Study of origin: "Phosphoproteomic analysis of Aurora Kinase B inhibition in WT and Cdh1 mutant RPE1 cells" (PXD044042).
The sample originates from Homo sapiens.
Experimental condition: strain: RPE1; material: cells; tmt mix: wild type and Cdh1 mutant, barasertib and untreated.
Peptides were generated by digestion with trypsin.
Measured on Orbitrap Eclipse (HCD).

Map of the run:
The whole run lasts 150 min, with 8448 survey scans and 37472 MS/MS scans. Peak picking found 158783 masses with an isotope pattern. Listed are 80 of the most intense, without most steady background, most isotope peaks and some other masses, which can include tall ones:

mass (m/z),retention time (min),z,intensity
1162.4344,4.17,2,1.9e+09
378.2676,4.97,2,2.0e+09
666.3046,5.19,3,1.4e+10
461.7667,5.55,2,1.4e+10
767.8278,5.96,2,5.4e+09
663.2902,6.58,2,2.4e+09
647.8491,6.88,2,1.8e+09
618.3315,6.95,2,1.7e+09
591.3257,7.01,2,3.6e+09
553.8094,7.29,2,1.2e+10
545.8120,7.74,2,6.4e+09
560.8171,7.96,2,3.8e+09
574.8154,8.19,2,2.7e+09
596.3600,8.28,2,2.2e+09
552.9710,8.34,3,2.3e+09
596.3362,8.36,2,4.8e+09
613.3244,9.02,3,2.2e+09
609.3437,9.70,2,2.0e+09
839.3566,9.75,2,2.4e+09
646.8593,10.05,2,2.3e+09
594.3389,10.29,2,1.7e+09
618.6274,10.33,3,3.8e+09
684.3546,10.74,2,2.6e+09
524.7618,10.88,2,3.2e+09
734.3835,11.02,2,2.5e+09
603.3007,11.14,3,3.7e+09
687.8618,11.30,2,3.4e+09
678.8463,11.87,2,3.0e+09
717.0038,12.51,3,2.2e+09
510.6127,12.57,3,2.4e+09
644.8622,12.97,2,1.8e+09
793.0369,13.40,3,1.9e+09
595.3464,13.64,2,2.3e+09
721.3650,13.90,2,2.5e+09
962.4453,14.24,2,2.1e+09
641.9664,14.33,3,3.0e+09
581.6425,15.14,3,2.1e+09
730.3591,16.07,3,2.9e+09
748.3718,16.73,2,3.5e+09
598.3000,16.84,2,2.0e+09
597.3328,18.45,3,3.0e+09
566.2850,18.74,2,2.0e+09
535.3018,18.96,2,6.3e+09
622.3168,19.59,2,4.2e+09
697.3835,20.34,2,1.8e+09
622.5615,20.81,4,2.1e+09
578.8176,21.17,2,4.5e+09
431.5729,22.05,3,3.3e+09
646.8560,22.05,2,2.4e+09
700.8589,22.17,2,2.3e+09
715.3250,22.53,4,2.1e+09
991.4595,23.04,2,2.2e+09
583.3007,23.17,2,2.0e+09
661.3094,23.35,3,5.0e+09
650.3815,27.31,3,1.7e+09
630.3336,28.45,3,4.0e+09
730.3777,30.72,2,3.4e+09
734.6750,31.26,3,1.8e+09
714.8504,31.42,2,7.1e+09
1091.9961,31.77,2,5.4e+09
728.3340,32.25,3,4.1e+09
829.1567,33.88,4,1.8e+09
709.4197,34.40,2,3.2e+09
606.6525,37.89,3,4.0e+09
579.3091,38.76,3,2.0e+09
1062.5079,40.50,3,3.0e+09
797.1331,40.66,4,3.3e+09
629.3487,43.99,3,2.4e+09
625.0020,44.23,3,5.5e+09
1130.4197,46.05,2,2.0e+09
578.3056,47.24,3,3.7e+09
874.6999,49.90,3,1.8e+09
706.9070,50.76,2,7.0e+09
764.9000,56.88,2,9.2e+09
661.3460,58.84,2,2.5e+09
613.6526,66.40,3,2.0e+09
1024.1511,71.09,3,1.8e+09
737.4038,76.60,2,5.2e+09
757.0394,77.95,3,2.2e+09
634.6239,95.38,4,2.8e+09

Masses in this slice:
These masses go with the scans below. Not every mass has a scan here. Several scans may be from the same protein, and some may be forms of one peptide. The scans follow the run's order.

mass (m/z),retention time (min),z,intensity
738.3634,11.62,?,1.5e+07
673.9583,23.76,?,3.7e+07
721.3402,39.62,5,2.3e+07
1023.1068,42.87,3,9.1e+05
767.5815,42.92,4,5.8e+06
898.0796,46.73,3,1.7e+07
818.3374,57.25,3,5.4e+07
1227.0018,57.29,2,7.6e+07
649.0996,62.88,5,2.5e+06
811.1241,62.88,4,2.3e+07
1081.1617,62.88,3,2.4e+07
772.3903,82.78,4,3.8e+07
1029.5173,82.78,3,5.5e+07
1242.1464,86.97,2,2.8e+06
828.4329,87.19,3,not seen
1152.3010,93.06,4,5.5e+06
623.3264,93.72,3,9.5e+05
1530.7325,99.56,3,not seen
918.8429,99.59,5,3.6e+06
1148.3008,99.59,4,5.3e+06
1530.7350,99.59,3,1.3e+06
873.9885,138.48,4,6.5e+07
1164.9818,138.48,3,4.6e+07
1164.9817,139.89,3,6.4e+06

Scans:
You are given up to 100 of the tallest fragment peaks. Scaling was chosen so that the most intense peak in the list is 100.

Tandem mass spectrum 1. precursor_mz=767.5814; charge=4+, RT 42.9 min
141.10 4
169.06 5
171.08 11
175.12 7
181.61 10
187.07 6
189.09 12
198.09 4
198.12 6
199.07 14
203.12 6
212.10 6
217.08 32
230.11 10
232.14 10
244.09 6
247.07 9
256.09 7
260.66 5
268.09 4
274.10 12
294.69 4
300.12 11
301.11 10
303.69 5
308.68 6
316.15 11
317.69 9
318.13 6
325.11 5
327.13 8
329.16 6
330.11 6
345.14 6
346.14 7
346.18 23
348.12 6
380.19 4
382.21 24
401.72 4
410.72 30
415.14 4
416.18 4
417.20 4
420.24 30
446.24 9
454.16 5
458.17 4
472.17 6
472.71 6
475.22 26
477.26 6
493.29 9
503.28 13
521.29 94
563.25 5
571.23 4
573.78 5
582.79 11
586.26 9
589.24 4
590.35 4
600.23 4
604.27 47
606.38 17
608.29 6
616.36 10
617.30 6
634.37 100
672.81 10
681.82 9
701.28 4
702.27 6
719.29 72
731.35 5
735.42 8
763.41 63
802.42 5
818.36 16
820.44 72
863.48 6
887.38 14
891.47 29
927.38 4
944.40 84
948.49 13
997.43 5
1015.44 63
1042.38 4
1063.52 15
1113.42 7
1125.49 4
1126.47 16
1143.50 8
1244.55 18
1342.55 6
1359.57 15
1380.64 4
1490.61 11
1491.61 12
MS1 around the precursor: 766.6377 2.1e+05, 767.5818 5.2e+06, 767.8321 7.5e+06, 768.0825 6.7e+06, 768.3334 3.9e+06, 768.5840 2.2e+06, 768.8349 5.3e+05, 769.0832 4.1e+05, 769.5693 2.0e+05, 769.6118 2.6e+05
Interpretation: [TMTpro]-DTLEGAGDTSEVMDTQAGS[Phospho]VDEENGR (firm, 99%)
From: Set1/Ash2 histone methyltransferase complex subunit ASH2 (ASH2L, Q9UBL3)
Peak annotations:
169.06	EG-H2O internal
171.08	TS-H2O internal
175.12	y1
187.07	EG internal
189.09	TS internal
199.07	DT-H2O internal
212.10	TQ-H2O internal
217.08	DT internal
230.11	TQ internal
232.14	y2
244.09	EN internal
247.07	MD internal
256.09	GDT-H2O internal
274.10	GDT internal
300.12	TSE-H2O internal
301.11	ENG internal
316.15	SEV internal
318.13	TSE internal
327.13	DTQ-H2O internal
329.16	y3-NH3
330.11	MDT-H2O internal
345.14	DTQ internal
346.14	VMD internal
346.18	y3
348.12	MDT internal
416.18	DTQA internal
417.20	TSEV internal
420.24	b1
472.71	y9-H3PO4^2
475.22	y4
493.29	a2
503.28	b2-H2O
521.29	b2
586.26	y5-H2O
604.27	y5
606.38	a3
616.36	b3-H2O
634.37	b3
701.28	y6-H2O
702.27	y6-NH3
719.29	y6
735.42	a4
763.41	b4
802.42	b5-H2O
818.36	y7
820.44	b5
863.48	a6
887.38	y8-H3PO4
891.47	b6
944.40	y9-H3PO4
948.49	b7
1015.44	y10-H3PO4
1042.38	y9
1063.52	b8
1113.42	y10
1143.50	y11-H3PO4
1244.55	y12-H3PO4
1359.57	y13-H3PO4
1380.64	b11
1490.61	y14-H3PO4
1491.61	y14-H3PO4 M+1

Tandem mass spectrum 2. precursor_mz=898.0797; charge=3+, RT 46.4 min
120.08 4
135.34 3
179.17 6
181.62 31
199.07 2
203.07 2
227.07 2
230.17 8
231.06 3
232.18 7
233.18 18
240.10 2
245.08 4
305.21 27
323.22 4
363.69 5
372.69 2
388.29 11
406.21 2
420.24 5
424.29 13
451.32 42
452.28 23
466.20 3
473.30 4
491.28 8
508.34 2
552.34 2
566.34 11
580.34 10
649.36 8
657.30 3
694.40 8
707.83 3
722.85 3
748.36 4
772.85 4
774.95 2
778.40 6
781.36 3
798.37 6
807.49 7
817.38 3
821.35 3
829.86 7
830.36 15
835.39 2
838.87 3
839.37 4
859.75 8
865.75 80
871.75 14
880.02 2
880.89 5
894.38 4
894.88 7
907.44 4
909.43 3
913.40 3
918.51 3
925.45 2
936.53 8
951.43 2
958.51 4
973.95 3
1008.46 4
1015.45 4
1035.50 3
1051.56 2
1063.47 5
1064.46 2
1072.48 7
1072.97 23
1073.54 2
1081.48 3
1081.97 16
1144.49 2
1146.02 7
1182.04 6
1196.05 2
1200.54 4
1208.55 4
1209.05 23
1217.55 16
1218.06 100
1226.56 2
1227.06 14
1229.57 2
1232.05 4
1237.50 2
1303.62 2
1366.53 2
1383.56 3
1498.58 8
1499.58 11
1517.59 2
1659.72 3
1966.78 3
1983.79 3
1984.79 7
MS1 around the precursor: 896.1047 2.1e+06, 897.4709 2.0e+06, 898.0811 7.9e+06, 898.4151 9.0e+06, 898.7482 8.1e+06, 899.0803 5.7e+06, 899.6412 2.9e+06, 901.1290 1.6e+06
Interpretation: not identified

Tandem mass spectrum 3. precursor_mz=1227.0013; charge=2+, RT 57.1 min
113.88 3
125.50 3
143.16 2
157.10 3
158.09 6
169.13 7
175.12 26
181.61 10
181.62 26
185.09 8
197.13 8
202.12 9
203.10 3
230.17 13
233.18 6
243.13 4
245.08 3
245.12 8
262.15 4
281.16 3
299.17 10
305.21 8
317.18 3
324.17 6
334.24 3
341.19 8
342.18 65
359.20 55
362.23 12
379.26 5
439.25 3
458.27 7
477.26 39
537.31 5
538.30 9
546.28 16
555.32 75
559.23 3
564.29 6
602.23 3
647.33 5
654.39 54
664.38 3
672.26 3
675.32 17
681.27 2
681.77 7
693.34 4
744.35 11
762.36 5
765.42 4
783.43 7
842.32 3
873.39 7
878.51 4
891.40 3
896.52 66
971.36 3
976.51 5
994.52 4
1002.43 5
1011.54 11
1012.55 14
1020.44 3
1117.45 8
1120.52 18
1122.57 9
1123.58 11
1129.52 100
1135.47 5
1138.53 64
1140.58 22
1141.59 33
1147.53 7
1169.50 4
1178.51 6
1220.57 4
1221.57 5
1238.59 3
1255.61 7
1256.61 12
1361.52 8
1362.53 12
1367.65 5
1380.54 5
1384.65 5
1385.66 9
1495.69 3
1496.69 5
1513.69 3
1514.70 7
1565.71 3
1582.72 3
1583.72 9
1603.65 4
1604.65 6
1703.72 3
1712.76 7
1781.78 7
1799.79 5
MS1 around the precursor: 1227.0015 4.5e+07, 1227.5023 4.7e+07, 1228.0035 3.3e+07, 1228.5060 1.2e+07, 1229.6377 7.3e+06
Interpretation: [TMTpro]-GDS[Phospho]ES[Phospho]EEDEDLEVPVPSR (firm, 99%)
From: cAMP-dependent protein kinase type II-alpha regulatory subunit (PRKAR2A, P13861)
Peak annotations:
157.10	PS-CO internal
158.09	y1-NH3
169.13	VP-CO internal
175.12	y1
185.09	PS internal
197.13	VP internal
243.13	LE internal
245.08	ED internal
245.12	y2-NH3
262.15	y2
305.21	tag ion
334.24	a1
341.19	y3-H2O
342.18	y3-NH3
359.20	y3
362.23	b1
439.25	LEVP internal
458.27	y4
477.26	b2
537.31	y5-H2O
538.30	y5-NH3
546.28	b3-H3PO4
555.32	y5
654.39	y6
675.32	b4-H3PO4
765.42	y7-H2O
783.43	y7
842.32	b5-H3PO4
878.51	y8-H2O
896.52	y8
971.36	b6-H3PO4
994.52	y9-NH3
1011.54	y9
1122.57	y10-H2O
1123.58	y10-H2O M+1
1140.58	y10
1238.59	y11-NH3
1255.61	y11
1384.65	y12
1495.69	y13-H2O
1513.69	y13
1582.72	y14-H3PO4

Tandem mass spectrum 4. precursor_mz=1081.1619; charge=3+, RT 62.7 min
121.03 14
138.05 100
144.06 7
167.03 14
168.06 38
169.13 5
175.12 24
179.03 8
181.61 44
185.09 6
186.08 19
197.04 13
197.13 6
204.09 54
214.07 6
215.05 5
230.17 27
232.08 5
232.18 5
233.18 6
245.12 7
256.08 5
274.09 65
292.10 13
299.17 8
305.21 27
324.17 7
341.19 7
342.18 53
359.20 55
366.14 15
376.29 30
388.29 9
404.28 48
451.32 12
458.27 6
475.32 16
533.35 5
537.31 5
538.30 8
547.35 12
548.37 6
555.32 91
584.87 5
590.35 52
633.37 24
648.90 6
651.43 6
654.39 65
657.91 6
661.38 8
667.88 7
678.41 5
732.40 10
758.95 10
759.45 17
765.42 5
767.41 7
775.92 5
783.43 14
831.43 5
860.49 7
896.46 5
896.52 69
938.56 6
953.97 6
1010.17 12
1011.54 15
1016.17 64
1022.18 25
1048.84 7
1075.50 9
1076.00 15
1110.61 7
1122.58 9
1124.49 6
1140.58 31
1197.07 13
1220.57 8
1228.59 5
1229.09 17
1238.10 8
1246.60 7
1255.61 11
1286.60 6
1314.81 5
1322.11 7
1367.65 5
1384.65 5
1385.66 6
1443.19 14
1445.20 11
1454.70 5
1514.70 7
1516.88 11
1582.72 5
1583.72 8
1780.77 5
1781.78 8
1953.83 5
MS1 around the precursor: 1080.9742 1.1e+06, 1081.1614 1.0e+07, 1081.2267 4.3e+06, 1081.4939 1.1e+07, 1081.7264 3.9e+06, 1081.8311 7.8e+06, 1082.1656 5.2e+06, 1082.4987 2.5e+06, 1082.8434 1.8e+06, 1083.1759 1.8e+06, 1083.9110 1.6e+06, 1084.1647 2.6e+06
Against scan 3, the neutral mass is about 788.48 Da heavier. The peaks in common include scan 3's y5, y6, y7, y8, y9, y10, y11 and y12.
Interpretation: [TMTpro]-VADAK[TMTpro]GDS[Phospho]ES[Phospho]EEDEDLEVPVPSR (firm, 99%)
From: cAMP-dependent protein kinase type II-alpha regulatory subunit (PRKAR2A, P13861)
Peak annotations:
169.13	VP-CO internal
175.12	y1
185.09	PS internal
197.13	VP internal
245.12	y2-NH3
305.21	tag ion
341.19	y3-H2O
342.18	y3-NH3
359.20	y3
376.29	a1
404.28	b1
458.27	y4
475.32	b2
537.31	y5-H2O
538.30	y5-NH3
547.35	b5^2
555.32	y5
590.35	b3
633.37	b7^2
654.39	y6
661.38	b4
667.88	b8-H3PO4^2
732.40	b9-H3PO4^2
765.42	y7-H2O
783.43	y7
896.52	y8
1011.54	y9
1122.58	y10-H2O
1124.49	b15-H3PO4^2
1140.58	y10
1255.61	y11
1384.65	y12
1385.66	y12 M+1
1582.72	y14-H3PO4
1583.72	y14-H3PO4 M+1

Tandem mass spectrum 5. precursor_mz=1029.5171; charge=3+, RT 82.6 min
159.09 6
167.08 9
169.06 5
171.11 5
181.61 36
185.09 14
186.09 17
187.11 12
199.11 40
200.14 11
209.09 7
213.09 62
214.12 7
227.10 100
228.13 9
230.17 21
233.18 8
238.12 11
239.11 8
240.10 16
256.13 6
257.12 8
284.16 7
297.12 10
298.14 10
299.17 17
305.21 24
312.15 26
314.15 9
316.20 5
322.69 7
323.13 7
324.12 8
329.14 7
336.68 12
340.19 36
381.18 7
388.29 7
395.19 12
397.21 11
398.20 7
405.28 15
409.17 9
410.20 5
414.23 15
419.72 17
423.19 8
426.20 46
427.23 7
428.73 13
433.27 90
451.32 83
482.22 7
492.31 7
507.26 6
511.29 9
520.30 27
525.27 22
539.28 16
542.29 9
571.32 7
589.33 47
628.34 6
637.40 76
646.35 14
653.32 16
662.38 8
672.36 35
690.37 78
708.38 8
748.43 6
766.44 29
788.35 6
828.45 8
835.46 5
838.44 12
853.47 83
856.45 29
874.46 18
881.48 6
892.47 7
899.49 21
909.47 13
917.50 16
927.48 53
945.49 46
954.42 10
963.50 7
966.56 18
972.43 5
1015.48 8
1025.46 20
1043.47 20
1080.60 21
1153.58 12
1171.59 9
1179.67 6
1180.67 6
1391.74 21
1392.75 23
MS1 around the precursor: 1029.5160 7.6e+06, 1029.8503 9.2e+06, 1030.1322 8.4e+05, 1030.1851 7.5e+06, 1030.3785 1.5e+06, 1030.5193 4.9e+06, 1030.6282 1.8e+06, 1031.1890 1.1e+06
Interpretation: [TMTpro]-QSS[Phospho]TPSAPELGQQPDVNISEWK[TMTpro] (fair, 70%); [TMTpro]-QSST[Phospho]PSAPELGQQPDVNISEWK[TMTpro] (speculative, 25%)
From: Phosphorylase b kinase regulatory subunit beta (PHKB, Q93100)
Peak annotations (first sequence):
159.09	immonium W
238.12	PSA-H2O internal
256.13	PSA internal
298.14	APE internal
299.17	LGQ internal
305.21	tag ion
312.15	PDV internal
314.15	GQQ internal
329.14	DVN internal
340.19	PEL internal
397.21	PELG internal
405.28	a1
414.23	VNIS internal
426.20	PDVN internal
427.23	LGQQ internal
433.27	b1
451.32	y1
482.22	PSAPE internal
492.31	a2
520.30	b2
525.27	PELGQ internal
539.28	PDVNI internal
589.33	b3-H3PO4
637.40	y2
653.32	PELGQQ internal
690.37	b4-H3PO4
748.43	y3-H2O
766.44	y3
788.35	b4
835.46	y4-H2O
853.47	y4
874.46	b6-H3PO4
945.49	b7-H3PO4
954.42	b6-H2O
966.56	y5
972.43	b6
1015.48	a7
1025.46	b7-H2O
1043.47	b7
1080.60	y6
1171.59	b9-H3PO4
1179.67	y7
1180.67	y7 M+1
1391.74	y9
1392.75	y9 M+1

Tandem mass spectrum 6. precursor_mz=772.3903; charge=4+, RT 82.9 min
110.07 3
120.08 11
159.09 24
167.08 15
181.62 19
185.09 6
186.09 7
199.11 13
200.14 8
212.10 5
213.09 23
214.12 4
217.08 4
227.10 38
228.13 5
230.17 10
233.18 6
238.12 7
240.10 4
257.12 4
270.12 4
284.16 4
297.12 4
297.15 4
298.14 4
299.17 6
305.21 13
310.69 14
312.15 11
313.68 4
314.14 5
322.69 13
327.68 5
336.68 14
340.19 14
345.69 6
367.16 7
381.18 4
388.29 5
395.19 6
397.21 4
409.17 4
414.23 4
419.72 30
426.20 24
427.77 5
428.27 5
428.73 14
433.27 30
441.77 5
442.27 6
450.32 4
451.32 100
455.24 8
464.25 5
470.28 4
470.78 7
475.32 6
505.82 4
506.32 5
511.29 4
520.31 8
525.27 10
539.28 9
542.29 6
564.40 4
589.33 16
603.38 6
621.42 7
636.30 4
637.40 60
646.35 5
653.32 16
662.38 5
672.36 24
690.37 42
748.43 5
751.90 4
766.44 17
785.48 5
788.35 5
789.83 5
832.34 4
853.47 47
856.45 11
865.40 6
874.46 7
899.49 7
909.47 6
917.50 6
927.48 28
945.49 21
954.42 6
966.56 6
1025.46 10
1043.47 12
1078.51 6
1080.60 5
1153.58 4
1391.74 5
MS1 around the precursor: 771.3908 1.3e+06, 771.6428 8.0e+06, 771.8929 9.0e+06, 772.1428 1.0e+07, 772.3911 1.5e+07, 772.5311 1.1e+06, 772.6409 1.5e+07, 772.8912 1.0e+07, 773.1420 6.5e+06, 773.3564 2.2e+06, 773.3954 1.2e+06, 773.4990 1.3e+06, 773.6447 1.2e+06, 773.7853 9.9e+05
Interpretation: [TMTpro]-QSS[Phospho]TPSAPELGQQPDVNISEWK[TMTpro] (fair, 75%); [TMTpro]-QSST[Phospho]PSAPELGQQPDVNISEWK[TMTpro] (speculative, 20%)
From: Phosphorylase b kinase regulatory subunit beta (PHKB, Q93100)
Peak annotations (first sequence):
159.09	immonium W
167.08	PS-H2O internal
185.09	PS internal
186.09	GQ internal
199.11	TP internal
200.14	NI-CO internal
213.09	PD internal
214.12	VN internal
217.08	SE internal
227.10	PE internal
228.13	NI internal
257.12	QQ internal
298.14	APE internal
299.17	LGQ internal
305.21	tag ion
310.69	y2-NH3^2
312.15	PDV internal
314.14	GQQ internal
340.19	PEL internal
397.21	PELG internal
414.23	VNIS internal
426.20	PDVN internal
433.27	b1
451.32	y1
520.31	b2
525.27	PELGQ internal
539.28	PDVNI internal
589.33	b3-H3PO4
637.40	y2
653.32	PELGQQ internal
690.37	b4-H3PO4
748.43	y3-H2O
766.44	y3
788.35	b4
853.47	y4
874.46	b6-H3PO4
945.49	b7-H3PO4
954.42	b6-H2O
966.56	y5
1025.46	b7-H2O
1043.47	b7
1080.60	y6
1391.74	y9

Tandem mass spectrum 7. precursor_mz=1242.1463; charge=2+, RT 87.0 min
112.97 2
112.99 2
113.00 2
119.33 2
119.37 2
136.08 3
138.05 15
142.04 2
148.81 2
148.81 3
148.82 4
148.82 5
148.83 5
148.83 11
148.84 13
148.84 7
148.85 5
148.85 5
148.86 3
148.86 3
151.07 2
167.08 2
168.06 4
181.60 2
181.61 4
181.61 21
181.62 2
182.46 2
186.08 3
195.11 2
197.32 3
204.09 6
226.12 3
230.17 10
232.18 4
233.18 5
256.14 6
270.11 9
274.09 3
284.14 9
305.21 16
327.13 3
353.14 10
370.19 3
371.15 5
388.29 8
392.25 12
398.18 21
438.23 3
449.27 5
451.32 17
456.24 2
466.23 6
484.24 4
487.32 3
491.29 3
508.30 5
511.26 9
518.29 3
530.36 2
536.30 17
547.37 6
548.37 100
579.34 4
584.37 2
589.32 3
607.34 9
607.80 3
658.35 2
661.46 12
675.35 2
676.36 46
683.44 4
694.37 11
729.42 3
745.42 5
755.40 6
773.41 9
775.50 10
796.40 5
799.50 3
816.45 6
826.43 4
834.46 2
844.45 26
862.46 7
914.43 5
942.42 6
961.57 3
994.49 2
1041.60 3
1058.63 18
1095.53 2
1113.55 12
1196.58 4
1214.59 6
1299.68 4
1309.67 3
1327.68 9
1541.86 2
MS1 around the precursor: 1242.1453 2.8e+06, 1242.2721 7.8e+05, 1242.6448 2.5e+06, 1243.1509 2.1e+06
Interpretation: [TMTpro]-SGSAS[Phospho]PAPGDTLPWNLPK[TMTpro] (firm, 98%)
From: Isoform 6 of Dystonin (DST, Q03001-11)
Peak annotations:
226.12	APG internal
256.14	PW-CO internal
270.11	PGD internal
284.14	PW internal
305.21	tag ion
371.15	PGDT internal
392.25	b1
398.18	PWN internal
449.27	b2
451.32	y1
484.24	PGDTL internal
508.30	a3
511.26	LPWN internal
518.29	b3-H2O
530.36	y2-H2O
536.30	b3
548.37	y2
579.34	a4
589.32	b4-H2O
607.34	b4
661.46	y3
676.36	b5-H3PO4
773.41	b6-H3PO4
775.50	y4
844.45	b7-H3PO4
914.43	a7
942.42	b7
961.57	y5
1041.60	y6-NH3
1058.63	y6
1113.55	b10-H3PO4
1214.59	b11-H3PO4
1327.68	b12-H3PO4
1541.86	y11

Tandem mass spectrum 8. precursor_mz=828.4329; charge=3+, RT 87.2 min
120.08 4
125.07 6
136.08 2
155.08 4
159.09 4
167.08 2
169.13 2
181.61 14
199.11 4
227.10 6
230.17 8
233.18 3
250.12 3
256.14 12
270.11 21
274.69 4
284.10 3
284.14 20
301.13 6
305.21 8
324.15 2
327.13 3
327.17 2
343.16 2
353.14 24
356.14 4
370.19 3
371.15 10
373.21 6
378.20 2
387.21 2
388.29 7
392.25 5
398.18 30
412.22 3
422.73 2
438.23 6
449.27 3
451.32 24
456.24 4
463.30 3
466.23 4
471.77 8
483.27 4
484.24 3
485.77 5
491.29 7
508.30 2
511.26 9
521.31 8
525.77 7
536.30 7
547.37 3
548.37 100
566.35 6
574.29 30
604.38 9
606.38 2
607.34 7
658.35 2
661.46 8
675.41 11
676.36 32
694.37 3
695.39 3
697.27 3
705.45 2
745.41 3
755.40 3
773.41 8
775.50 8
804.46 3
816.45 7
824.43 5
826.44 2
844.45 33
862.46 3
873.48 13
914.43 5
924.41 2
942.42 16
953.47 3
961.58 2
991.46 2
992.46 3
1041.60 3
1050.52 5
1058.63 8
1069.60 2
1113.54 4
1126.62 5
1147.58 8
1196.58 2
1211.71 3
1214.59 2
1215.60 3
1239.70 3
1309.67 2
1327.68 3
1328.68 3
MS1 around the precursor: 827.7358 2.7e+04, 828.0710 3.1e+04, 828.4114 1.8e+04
The same neutral mass as scan 7, in a different charge state and at about the same time. Recurring here: scan 7's b4, b7, y1, y2, y3, y4, y5 and y6.
Interpretation: [TMTpro]-SGSAS[Phospho]PAPGDTLPWNLPK[TMTpro] (firm, 99%)
From: Isoform 6 of Dystonin (DST, Q03001-11)
Peak annotations:
159.09	immonium W
270.11	PGD internal
274.69	y2^2
305.21	tag ion
371.15	PGDT internal
392.25	b1
398.18	PWN internal
449.27	b2
451.32	y1
484.24	PGDTL internal
508.30	a3
511.26	LPWN internal
521.31	y6-NH3^2
536.30	b3
548.37	y2
607.34	b4
661.46	y3
676.36	b5-H3PO4
773.41	b6-H3PO4
775.50	y4
844.45	b7-H3PO4
914.43	a7
924.41	b7-H2O
942.42	b7
961.58	y5
1041.60	y6-NH3
1058.63	y6
1113.54	b10-H3PO4
1214.59	b11-H3PO4
1215.60	b11-H3PO4 M+1
1327.68	b12-H3PO4
1328.68	b12-H3PO4 M+1

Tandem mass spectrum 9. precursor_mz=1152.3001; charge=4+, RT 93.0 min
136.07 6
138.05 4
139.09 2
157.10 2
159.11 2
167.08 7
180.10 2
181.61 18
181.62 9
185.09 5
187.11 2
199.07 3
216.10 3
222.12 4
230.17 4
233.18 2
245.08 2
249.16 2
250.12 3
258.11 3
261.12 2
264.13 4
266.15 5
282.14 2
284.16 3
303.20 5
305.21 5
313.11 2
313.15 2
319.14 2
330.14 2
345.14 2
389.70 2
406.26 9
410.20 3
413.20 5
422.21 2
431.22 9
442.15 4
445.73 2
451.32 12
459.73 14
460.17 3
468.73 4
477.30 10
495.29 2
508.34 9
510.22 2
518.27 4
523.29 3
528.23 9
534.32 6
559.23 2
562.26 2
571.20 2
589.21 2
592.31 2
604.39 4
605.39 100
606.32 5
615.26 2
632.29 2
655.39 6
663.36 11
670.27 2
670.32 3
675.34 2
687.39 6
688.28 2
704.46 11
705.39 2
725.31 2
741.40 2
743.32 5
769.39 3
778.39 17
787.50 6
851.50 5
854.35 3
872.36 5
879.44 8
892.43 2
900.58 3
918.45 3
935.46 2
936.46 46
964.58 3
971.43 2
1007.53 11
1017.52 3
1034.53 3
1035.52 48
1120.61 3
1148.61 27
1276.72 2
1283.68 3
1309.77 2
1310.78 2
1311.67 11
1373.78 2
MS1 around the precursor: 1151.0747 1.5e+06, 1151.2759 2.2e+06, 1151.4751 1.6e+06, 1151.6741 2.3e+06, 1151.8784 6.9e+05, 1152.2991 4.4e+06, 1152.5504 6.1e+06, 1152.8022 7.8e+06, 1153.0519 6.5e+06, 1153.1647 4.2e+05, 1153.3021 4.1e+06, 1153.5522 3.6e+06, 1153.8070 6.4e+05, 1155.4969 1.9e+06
Interpretation: [TMTpro]-TAGEDTGVIYPSVEDSQEVC[Carbamidomethyl]TTSFSTS[Phospho]PPSQLM[Oxidation]VPGK[TMTpro] (speculative, 35%); [TMTpro]-TAGEDTGVIYPS[Phospho]VEDSQEVC[Carbamidomethyl]TTSFSTSPPSQLM[Oxidation]VPGK[TMTpro] (speculative, 10%); [TMTpro]-TAGEDTGVIYPSVEDS[Phospho]QEVC[Carbamidomethyl]TTSFSTSPPSQLM[Oxidation]VPGK[TMTpro] (speculative, 10%); [TMTpro]-TAGEDTGVIYPSVEDSQEVC[Carbamidomethyl]TTSFS[Phospho]TSPPSQLM[Oxidation]VPGK[TMTpro] (speculative, 10%)
From: Isoform 2 of Autophagy-related protein 13 (ATG13, O75143-2) (or a close relative), if the peptide is right
Peak annotations (first sequence):
136.07	immonium Y
157.10	GV internal
159.11	SV-CO internal
167.08	PS-H2O internal
185.09	PS internal
187.11	SV internal
216.10	SQ internal
245.08	ED internal
258.11	QE internal
261.12	YP internal
264.13	PPS-H2O internal
266.15	PSV-H2O internal
282.14	PPS internal
284.16	PSV internal
303.20	y3^2
305.21	tag ion
313.15	PSQ internal
345.14	SQE internal
406.26	b1
410.20	PPSQ internal
413.20	PSVE internal
451.32	y1
460.17	EDSQ internal
477.30	b2
508.34	y2
523.29	PPSQL internal
528.23	PSVED internal
534.32	b3
605.39	y3
615.26	PSVEDS internal
655.39	y10-CH4SO^2
663.36	b4
670.32	PPSQLM[Oxidation] internal
687.39	y10^2
704.46	y4
778.39	b5
787.50	y5-CH4SO
851.50	y5
879.44	b6
900.58	y6-CH4SO
918.45	b7-H2O
936.46	b7
964.58	y6
1007.53	a8
1017.52	b8-H2O
1035.52	b8
1120.61	a9
1148.61	b9
1276.72	y9
1283.68	a10
1309.77	y10-CH4SO
1310.78	y10-CH4SO M+1
1311.67	b10
1373.78	y10

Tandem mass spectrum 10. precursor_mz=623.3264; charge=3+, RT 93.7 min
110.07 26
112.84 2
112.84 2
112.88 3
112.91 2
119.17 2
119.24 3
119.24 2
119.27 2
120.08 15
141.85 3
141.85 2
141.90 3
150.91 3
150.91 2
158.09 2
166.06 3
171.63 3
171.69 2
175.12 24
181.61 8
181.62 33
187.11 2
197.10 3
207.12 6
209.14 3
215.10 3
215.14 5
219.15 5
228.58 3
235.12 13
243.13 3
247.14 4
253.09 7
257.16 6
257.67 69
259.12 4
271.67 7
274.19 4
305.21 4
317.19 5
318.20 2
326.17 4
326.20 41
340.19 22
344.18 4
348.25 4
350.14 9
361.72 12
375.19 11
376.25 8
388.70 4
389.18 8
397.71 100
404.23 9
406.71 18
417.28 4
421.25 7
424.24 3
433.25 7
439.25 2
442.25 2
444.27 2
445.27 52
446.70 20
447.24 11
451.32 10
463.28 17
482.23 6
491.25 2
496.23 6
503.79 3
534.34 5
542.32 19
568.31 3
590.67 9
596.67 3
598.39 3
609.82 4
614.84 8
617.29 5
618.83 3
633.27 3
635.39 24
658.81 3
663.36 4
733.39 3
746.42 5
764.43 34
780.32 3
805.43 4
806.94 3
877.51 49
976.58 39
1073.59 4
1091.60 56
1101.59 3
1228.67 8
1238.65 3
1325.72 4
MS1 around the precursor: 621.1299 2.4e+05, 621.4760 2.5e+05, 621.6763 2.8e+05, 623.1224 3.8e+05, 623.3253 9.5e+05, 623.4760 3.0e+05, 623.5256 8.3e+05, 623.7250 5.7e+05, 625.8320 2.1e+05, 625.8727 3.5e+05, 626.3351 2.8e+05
Interpretation: [TMTpro]-AS[Phospho]PHDVLETIFVR (firm, 99%)
From: Isoform 2 of Autophagy-related protein 13 (ATG13, O75143-2) (or a close relative)
Peak annotations:
110.07	immonium H
120.08	immonium F
158.09	y1-NH3
175.12	y1
187.11	DV-CO internal
207.12	PH-CO internal
215.10	DV internal
215.14	TI internal
219.15	FV-CO internal
235.12	PH internal
243.13	LE internal
247.14	FV internal
253.09	HD internal
257.16	y2-NH3
274.19	y2
305.21	tag ion
318.20	y5^2
326.17	LET-H2O internal
340.19	b4-H3PO4^2
344.18	LET internal
348.25	a1
350.14	PHD internal
376.25	b1
389.18	b4^2
397.71	b5-H3PO4^2
404.23	y3-NH3
421.25	y3
445.27	b2-H3PO4
446.70	b5^2
447.24	b6-H3PO4^2
491.25	ETIF internal
496.23	b6^2
503.79	b7-H3PO4^2
534.34	y4
542.32	b3-H3PO4
568.31	b8-H3PO4^2
590.67	prec-H3PO4^3
614.84	y10^2
617.29	b8^2
618.83	b9-H3PO4^2
635.39	y5
658.81	b9-H2O^2
663.36	y11^2
746.42	y6-H2O
764.43	y6
877.51	y7
976.58	y8
1073.59	y9-H2O
1091.60	y9
1228.67	y10
1325.72	y11

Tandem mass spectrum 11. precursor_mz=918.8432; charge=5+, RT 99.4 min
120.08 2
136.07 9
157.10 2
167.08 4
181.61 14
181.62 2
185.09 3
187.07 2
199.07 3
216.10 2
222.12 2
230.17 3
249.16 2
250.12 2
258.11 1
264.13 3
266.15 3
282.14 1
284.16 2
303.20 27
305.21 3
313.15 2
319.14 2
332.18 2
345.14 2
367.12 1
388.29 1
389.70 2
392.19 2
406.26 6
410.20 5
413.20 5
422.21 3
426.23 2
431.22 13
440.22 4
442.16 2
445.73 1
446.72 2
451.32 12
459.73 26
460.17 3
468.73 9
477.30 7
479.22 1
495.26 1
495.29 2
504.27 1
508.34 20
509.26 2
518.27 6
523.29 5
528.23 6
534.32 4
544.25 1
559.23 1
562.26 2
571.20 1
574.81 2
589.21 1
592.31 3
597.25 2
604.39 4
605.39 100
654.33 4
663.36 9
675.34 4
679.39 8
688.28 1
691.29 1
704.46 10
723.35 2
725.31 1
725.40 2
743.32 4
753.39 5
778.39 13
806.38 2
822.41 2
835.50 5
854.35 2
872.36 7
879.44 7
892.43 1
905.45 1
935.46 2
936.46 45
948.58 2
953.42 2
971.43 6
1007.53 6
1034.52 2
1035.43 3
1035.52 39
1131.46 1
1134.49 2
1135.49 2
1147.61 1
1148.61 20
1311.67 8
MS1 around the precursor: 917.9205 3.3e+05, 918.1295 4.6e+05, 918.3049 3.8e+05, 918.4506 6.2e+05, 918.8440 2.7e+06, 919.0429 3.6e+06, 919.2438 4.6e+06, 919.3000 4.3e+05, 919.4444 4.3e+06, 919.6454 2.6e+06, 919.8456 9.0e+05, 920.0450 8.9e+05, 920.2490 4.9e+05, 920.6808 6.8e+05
Interpretation: [TMTpro]-TAGEDTGVIYPSVEDSQEVC[Carbamidomethyl]TTSFSTS[Phospho]PPSQLMVPGK[TMTpro] (tentative, 40%); [TMTpro]-TAGEDTGVIYPS[Phospho]VEDSQEVC[Carbamidomethyl]TTSFSTSPPSQLMVPGK[TMTpro] (speculative, 10%); [TMTpro]-TAGEDTGVIYPSVEDSQEVC[Carbamidomethyl]TTSFS[Phospho]TSPPSQLMVPGK[TMTpro] (speculative, 10%); [TMTpro]-TAGEDTGVIYPSVEDS[Phospho]QEVC[Carbamidomethyl]TTSFSTSPPSQLMVPGK[TMTpro] (speculative, 10%)
From: Isoform 2 of Autophagy-related protein 13 (ATG13, O75143-2) (or a close relative), if the peptide is right
Peak annotations (first sequence):
120.08	immonium F
136.07	immonium Y
157.10	GV internal
167.08	PS-H2O internal
185.09	PS internal
187.07	GE internal
216.10	SQ internal
258.11	QE internal
264.13	PPS-H2O internal
266.15	PSV-H2O internal
282.14	PPS internal
284.16	PSV internal
303.20	y3^2
305.21	tag ion
313.15	PSQ internal
345.14	SQE internal
406.26	b1
410.20	PPSQ internal
413.20	PSVE internal
426.23	PSQL internal
451.32	y1
460.17	EDSQ internal
477.30	b2
508.34	y2
523.29	PPSQL internal
528.23	PSVED internal
534.32	b3
605.39	y3
654.33	PPSQLM internal
663.36	b4
679.39	y10^2
704.46	y4
778.39	b5
835.50	y5
879.44	b6
936.46	b7
948.58	y6
1007.53	a8
1035.52	b8
1148.61	b9
1311.67	b10

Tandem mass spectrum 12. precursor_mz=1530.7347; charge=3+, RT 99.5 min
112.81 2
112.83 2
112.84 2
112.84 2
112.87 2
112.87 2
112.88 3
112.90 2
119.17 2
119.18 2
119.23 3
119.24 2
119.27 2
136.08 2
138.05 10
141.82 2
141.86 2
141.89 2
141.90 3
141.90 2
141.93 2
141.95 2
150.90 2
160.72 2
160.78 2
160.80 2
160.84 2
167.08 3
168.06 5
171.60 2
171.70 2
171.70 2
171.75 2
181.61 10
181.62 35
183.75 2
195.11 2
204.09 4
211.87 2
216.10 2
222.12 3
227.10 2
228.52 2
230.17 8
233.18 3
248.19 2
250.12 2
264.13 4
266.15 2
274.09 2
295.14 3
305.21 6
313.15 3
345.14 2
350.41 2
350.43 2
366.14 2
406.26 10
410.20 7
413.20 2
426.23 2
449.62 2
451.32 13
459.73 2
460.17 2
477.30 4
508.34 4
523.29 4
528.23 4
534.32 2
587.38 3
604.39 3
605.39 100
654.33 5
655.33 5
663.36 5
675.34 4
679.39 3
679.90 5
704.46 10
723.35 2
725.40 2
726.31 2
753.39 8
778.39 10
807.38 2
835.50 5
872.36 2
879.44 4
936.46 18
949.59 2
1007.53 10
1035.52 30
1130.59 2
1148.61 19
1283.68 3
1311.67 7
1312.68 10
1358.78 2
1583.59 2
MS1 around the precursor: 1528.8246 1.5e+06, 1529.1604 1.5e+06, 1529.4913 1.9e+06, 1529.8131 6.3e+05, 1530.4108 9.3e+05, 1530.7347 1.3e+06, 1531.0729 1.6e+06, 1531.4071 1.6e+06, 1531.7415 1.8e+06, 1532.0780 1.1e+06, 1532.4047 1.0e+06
Interpretation: [TMTpro]-TAGEDTGVIYPSVEDSQEVC[Carbamidomethyl]TTSFSTS[Phospho]PPSQLMVPGK[TMTpro] (tentative, 40%); [TMTpro]-TAGEDTGVIYPSVEDSQEVC[Carbamidomethyl]TTSFS[Phospho]TSPPSQLMVPGK[TMTpro] (speculative, 10%); [TMTpro]-TAGEDTGVIYPSVEDSQEVC[Carbamidomethyl]TTS[Phospho]FSTSPPSQLMVPGK[TMTpro] (speculative, 5%); [TMTpro]-TAGEDTGVIYPSVEDSQEVC[Carbamidomethyl]TTSFST[Phospho]SPPSQLMVPGK[TMTpro] (speculative, 5%)
From: Isoform 2 of Autophagy-related protein 13 (ATG13, O75143-2) (or a close relative), if the peptide is right
Peak annotations (first sequence):
136.08	immonium Y
195.11	PP internal
216.10	SQ internal
295.14	PSQ-H2O internal
305.21	tag ion
313.15	PSQ internal
345.14	SQE internal
406.26	b1
410.20	PPSQ internal
413.20	PSVE internal
426.23	PSQL internal
451.32	y1
460.17	EDSQ internal
477.30	b2
508.34	y2
523.29	PPSQL internal
528.23	PSVED internal
534.32	b3
587.38	y3-H2O
605.39	y3
654.33	PPSQLM internal
663.36	b4
679.39	y10^2
679.90	y10^2 M+1
704.46	y4
778.39	b5
835.50	y5
879.44	b6
936.46	b7
1007.53	a8
1035.52	b8
1130.59	b9-H2O
1148.61	b9
1283.68	a10
1311.67	b10
1312.68	b10 M+1

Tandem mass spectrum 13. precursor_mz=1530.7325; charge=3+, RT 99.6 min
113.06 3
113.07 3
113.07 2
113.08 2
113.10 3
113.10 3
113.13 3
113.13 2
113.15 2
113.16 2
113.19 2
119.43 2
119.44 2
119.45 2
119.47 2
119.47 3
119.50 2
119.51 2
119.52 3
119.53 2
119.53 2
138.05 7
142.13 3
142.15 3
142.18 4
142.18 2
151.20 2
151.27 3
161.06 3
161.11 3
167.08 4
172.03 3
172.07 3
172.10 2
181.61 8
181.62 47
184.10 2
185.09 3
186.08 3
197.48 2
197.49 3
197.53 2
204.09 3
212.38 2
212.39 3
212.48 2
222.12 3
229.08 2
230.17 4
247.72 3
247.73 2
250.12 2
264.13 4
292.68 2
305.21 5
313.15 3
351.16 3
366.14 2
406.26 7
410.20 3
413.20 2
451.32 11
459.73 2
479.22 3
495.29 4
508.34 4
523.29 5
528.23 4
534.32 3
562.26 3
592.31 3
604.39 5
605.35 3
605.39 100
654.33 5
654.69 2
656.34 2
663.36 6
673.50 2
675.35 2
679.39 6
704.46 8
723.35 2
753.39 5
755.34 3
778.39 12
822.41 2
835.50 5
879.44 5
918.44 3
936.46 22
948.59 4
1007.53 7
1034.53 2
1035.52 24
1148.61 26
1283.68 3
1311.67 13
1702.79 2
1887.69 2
Interpretation: [TMTpro]-TAGEDTGVIYPSVEDSQEVC[Carbamidomethyl]TTSFSTS[Phospho]PPSQLMVPGK[TMTpro] (tentative, 45%); [TMTpro]-TAGEDTGVIYPSVEDSQEVC[Carbamidomethyl]TTSFS[Phospho]TSPPSQLMVPGK[TMTpro] (speculative, 10%); [TMTpro]-TAGEDTGVIYPSVEDSQEVC[Carbamidomethyl]TTS[Phospho]FSTSPPSQLMVPGK[TMTpro] (speculative, 5%); [TMTpro]-TAGEDTGVIYPSVEDSQEVC[Carbamidomethyl]TTSFST[Phospho]SPPSQLMVPGK[TMTpro] (speculative, 5%)
From: Isoform 2 of Autophagy-related protein 13 (ATG13, O75143-2) (or a close relative), if the peptide is right
Peak annotations (first sequence):
167.08	PS-H2O internal
185.09	PS internal
305.21	tag ion
313.15	PSQ internal
406.26	b1
410.20	PPSQ internal
413.20	PSVE internal
451.32	y1
508.34	y2
523.29	PPSQL internal
528.23	PSVED internal
534.32	b3
605.39	y3
654.33	PPSQLM internal
656.34	PSQLMV internal
663.36	b4
679.39	y10^2
704.46	y4
778.39	b5
835.50	y5
879.44	b6
918.44	b7-H2O
936.46	b7
948.59	y6
1007.53	a8
1035.52	b8
1148.61	b9
1283.68	a10
1311.67	b10

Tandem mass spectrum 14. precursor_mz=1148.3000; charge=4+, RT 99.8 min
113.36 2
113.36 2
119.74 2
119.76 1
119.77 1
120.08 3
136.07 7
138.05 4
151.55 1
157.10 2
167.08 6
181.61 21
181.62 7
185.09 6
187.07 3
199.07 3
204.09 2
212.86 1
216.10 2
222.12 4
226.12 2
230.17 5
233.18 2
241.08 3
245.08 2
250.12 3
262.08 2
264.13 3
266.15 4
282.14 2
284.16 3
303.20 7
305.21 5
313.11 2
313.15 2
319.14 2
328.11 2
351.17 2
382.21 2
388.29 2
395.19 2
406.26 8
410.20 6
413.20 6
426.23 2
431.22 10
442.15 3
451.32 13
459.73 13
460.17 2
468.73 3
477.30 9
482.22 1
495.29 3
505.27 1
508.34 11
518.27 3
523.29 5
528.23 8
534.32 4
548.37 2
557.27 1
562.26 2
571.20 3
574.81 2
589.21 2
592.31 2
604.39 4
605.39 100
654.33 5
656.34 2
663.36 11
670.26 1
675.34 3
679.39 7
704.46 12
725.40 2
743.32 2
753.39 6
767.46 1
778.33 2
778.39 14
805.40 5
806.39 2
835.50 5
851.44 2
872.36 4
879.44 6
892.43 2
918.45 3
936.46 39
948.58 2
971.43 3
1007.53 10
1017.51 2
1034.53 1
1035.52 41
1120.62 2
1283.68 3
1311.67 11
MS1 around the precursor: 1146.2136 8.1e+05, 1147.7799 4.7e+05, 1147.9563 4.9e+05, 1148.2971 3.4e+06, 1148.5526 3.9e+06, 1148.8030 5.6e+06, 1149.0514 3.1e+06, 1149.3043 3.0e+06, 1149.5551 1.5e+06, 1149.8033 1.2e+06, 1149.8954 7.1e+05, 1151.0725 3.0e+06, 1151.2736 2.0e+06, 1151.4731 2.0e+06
Interpretation: [TMTpro]-TAGEDTGVIYPSVEDSQEVC[Carbamidomethyl]TTSFSTS[Phospho]PPSQLMVPGK[TMTpro] (tentative, 40%); [TMTpro]-TAGEDTGVIYPS[Phospho]VEDSQEVC[Carbamidomethyl]TTSFSTSPPSQLMVPGK[TMTpro] (speculative, 10%); [TMTpro]-TAGEDTGVIYPSVEDSQEVC[Carbamidomethyl]TTSFS[Phospho]TSPPSQLMVPGK[TMTpro] (speculative, 10%); [TMTpro]-TAGEDTGVIYPSVEDS[Phospho]QEVC[Carbamidomethyl]TTSFSTSPPSQLMVPGK[TMTpro] (speculative, 10%)
From: Isoform 2 of Autophagy-related protein 13 (ATG13, O75143-2) (or a close relative), if the peptide is right
Peak annotations (first sequence):
120.08	immonium F
136.07	immonium Y
157.10	GV internal
167.08	PS-H2O internal
185.09	PS internal
187.07	GE internal
216.10	SQ internal
245.08	ED internal
262.08	C[Carbamidomethyl]T internal
264.13	PPS-H2O internal
266.15	PSV-H2O internal
282.14	PPS internal
284.16	PSV internal
303.20	y3^2
305.21	tag ion
313.15	PSQ internal
406.26	b1
410.20	PPSQ internal
413.20	PSVE internal
426.23	PSQL internal
451.32	y1
460.17	EDSQ internal
477.30	b2
508.34	y2
523.29	PPSQL internal
528.23	PSVED internal
534.32	b3
557.27	PSQLM internal
605.39	y3
654.33	PPSQLM internal
663.36	b4
679.39	y10^2
704.46	y4
778.39	b5
835.50	y5
851.44	a6
879.44	b6
918.45	b7-H2O
936.46	b7
948.58	y6
1007.53	a8
1017.51	b8-H2O
1035.52	b8
1283.68	a10
1311.67	b10

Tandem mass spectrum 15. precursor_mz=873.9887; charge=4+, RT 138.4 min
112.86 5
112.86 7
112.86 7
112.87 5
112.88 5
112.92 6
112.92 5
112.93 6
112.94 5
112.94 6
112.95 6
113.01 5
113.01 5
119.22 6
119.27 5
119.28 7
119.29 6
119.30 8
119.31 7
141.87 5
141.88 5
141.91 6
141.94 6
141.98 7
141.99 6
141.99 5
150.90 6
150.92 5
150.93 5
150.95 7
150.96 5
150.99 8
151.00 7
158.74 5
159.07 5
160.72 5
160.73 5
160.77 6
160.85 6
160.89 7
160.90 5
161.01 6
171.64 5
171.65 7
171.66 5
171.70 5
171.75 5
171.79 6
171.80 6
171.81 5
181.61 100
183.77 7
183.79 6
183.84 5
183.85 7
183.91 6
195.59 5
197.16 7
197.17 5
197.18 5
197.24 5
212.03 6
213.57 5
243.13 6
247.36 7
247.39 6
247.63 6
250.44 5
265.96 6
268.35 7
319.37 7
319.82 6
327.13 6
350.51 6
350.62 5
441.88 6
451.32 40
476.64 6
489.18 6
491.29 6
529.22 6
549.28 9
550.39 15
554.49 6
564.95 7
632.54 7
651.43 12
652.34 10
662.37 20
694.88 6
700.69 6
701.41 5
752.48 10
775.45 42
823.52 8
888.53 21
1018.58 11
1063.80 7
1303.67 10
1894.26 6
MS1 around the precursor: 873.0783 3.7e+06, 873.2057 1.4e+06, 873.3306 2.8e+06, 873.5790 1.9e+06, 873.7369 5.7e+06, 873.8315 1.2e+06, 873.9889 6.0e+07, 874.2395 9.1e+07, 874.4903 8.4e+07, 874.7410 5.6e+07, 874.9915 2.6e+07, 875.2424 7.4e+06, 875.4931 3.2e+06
Interpretation: [TMTpro]-DELILEGNDIELVSNSAALIQQATTVK[TMTpro] (good, 90%)
From: Large ribosomal subunit protein uL6 (RPL9, P32969)
Peak annotations:
451.32	y1
549.28	b2
550.39	y2
651.43	y3
662.37	b3
752.48	y4
775.45	b4
823.52	y5
888.53	b5
1303.67	b9

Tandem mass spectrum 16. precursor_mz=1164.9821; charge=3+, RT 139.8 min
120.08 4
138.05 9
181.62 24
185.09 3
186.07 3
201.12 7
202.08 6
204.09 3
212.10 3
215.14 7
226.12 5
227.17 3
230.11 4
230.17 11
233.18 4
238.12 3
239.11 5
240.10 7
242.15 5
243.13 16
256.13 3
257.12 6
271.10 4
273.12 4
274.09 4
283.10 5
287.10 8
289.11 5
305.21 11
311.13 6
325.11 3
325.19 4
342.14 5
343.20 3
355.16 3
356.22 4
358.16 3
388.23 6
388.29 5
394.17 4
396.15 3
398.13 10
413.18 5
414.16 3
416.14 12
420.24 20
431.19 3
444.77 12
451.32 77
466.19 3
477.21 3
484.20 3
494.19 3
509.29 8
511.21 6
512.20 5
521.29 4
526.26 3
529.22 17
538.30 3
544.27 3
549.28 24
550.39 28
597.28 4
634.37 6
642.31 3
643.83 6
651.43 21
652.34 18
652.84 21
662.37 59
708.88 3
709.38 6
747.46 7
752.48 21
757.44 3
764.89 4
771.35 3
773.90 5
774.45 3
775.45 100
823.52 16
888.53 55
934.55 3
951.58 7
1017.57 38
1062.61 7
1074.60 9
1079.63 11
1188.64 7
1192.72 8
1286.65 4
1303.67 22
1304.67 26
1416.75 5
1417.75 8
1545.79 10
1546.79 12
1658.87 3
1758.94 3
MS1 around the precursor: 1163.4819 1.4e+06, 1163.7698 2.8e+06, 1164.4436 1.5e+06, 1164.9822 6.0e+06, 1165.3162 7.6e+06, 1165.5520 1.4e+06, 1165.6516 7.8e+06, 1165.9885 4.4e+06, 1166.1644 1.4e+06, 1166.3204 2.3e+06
The same neutral mass as scan 15, at another charge. Recurring here: that scan's b4, b5, b9, y1, y2, y3, y4 and y5.
Interpretation: [TMTpro]-DELILEGNDIELVSNSAALIQQATTVK[TMTpro] (firm, 99%)
From: Large ribosomal subunit protein uL6 (RPL9, P32969)
Peak annotations:
201.12	TV internal
202.08	SN internal
212.10	SAA-H2O internal
215.14	EL-CO internal
227.17	LI internal
230.11	SAA internal
242.15	IQ internal
243.13	EL internal
257.12	QQ internal
271.10	SNS-H2O internal
273.12	NSA internal
287.10	GND internal
289.11	SNS internal
305.21	tag ion
343.20	SAAL internal
356.22	ELI internal
358.16	DIE internal
416.14	EGND internal
420.24	b1
451.32	y1
521.29	a2
549.28	b2
550.39	y2
634.37	a3
651.43	y3
662.37	b3
747.46	a4
752.48	y4
757.44	b4-H2O
775.45	b4
823.52	y5
888.53	b5
934.55	y6-NH3
951.58	y6
1017.57	b6
1062.61	y7-NH3
1074.60	b7
1079.63	y7
1188.64	b8
1192.72	y8
1303.67	b9
1304.67	b9 M+1
1416.75	b10
1417.75	b10 M+1
1545.79	b11
1546.79	b11 M+1
1658.87	b12

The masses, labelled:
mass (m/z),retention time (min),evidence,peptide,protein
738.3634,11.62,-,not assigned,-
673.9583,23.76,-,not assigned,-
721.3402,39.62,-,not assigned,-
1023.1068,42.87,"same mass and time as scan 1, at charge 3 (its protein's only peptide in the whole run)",[TMTpro]-DTLEGAGDTSEVMDTQAGS[Phospho]VDEENGR,ASH2L (rests on one peptide)
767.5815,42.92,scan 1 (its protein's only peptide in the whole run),[TMTpro]-DTLEGAGDTSEVMDTQAGS[Phospho]VDEENGR,ASH2L (rests on one peptide)
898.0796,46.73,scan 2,not assigned,-
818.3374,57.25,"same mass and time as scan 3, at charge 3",[TMTpro]-GDS[Phospho]ES[Phospho]EEDEDLEVPVPSR,PRKAR2A
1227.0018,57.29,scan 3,[TMTpro]-GDS[Phospho]ES[Phospho]EEDEDLEVPVPSR,PRKAR2A
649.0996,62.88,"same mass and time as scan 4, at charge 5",[TMTpro]-VADAK[TMTpro]GDS[Phospho]ES[Phospho]EEDEDLEVPVPSR,PRKAR2A
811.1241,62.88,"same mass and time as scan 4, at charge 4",[TMTpro]-VADAK[TMTpro]GDS[Phospho]ES[Phospho]EEDEDLEVPVPSR,PRKAR2A
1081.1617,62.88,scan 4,[TMTpro]-VADAK[TMTpro]GDS[Phospho]ES[Phospho]EEDEDLEVPVPSR,PRKAR2A
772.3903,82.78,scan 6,[TMTpro]-QSS[Phospho]TPSAPELGQQPDVNISEWK[TMTpro] (site uncertain),PHKB
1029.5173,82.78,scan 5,[TMTpro]-QSS[Phospho]TPSAPELGQQPDVNISEWK[TMTpro] (site uncertain),PHKB
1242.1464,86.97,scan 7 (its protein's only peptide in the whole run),[TMTpro]-SGSAS[Phospho]PAPGDTLPWNLPK[TMTpro],DST (rests on one peptide)
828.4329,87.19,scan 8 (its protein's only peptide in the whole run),[TMTpro]-SGSAS[Phospho]PAPGDTLPWNLPK[TMTpro],DST (rests on one peptide)
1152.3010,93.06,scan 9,[TMTpro]-TAGEDTGVIYPSVEDSQEVC[Carbamidomethyl]TTSFSTS[Phospho]PPSQLM[Oxidation]VPGK[TMTpro] (only a guess),"ATG13 (or a close relative), if the peptide is right"
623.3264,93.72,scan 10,[TMTpro]-AS[Phospho]PHDVLETIFVR,ATG13 (or a close relative)
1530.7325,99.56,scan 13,[TMTpro]-TAGEDTGVIYPSVEDSQEVC[Carbamidomethyl]TTSFSTS[Phospho]PPSQLMVPGK[TMTpro] (only a guess),"ATG13 (or a close relative), if the peptide is right"
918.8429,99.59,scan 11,[TMTpro]-TAGEDTGVIYPSVEDSQEVC[Carbamidomethyl]TTSFSTS[Phospho]PPSQLMVPGK[TMTpro] (only a guess),"ATG13 (or a close relative), if the peptide is right"
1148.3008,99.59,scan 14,[TMTpro]-TAGEDTGVIYPSVEDSQEVC[Carbamidomethyl]TTSFSTS[Phospho]PPSQLMVPGK[TMTpro] (only a guess),"ATG13 (or a close relative), if the peptide is right"
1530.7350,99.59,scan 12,[TMTpro]-TAGEDTGVIYPSVEDSQEVC[Carbamidomethyl]TTSFSTS[Phospho]PPSQLMVPGK[TMTpro] (only a guess),"ATG13 (or a close relative), if the peptide is right"
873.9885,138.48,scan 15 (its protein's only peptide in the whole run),[TMTpro]-DELILEGNDIELVSNSAALIQQATTVK[TMTpro],RPL9 (rests on one peptide)
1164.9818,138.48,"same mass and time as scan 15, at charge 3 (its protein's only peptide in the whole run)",[TMTpro]-DELILEGNDIELVSNSAALIQQATTVK[TMTpro],RPL9 (rests on one peptide)
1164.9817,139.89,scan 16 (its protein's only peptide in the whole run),[TMTpro]-DELILEGNDIELVSNSAALIQQATTVK[TMTpro],RPL9 (rests on one peptide)

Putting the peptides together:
- Scans 3 and 4: 2 peptides of cAMP-dependent protein kinase type II-alpha regulatory subunit (PRKAR2A, P13861). These scans cover residues 71-93 of its 404 residues.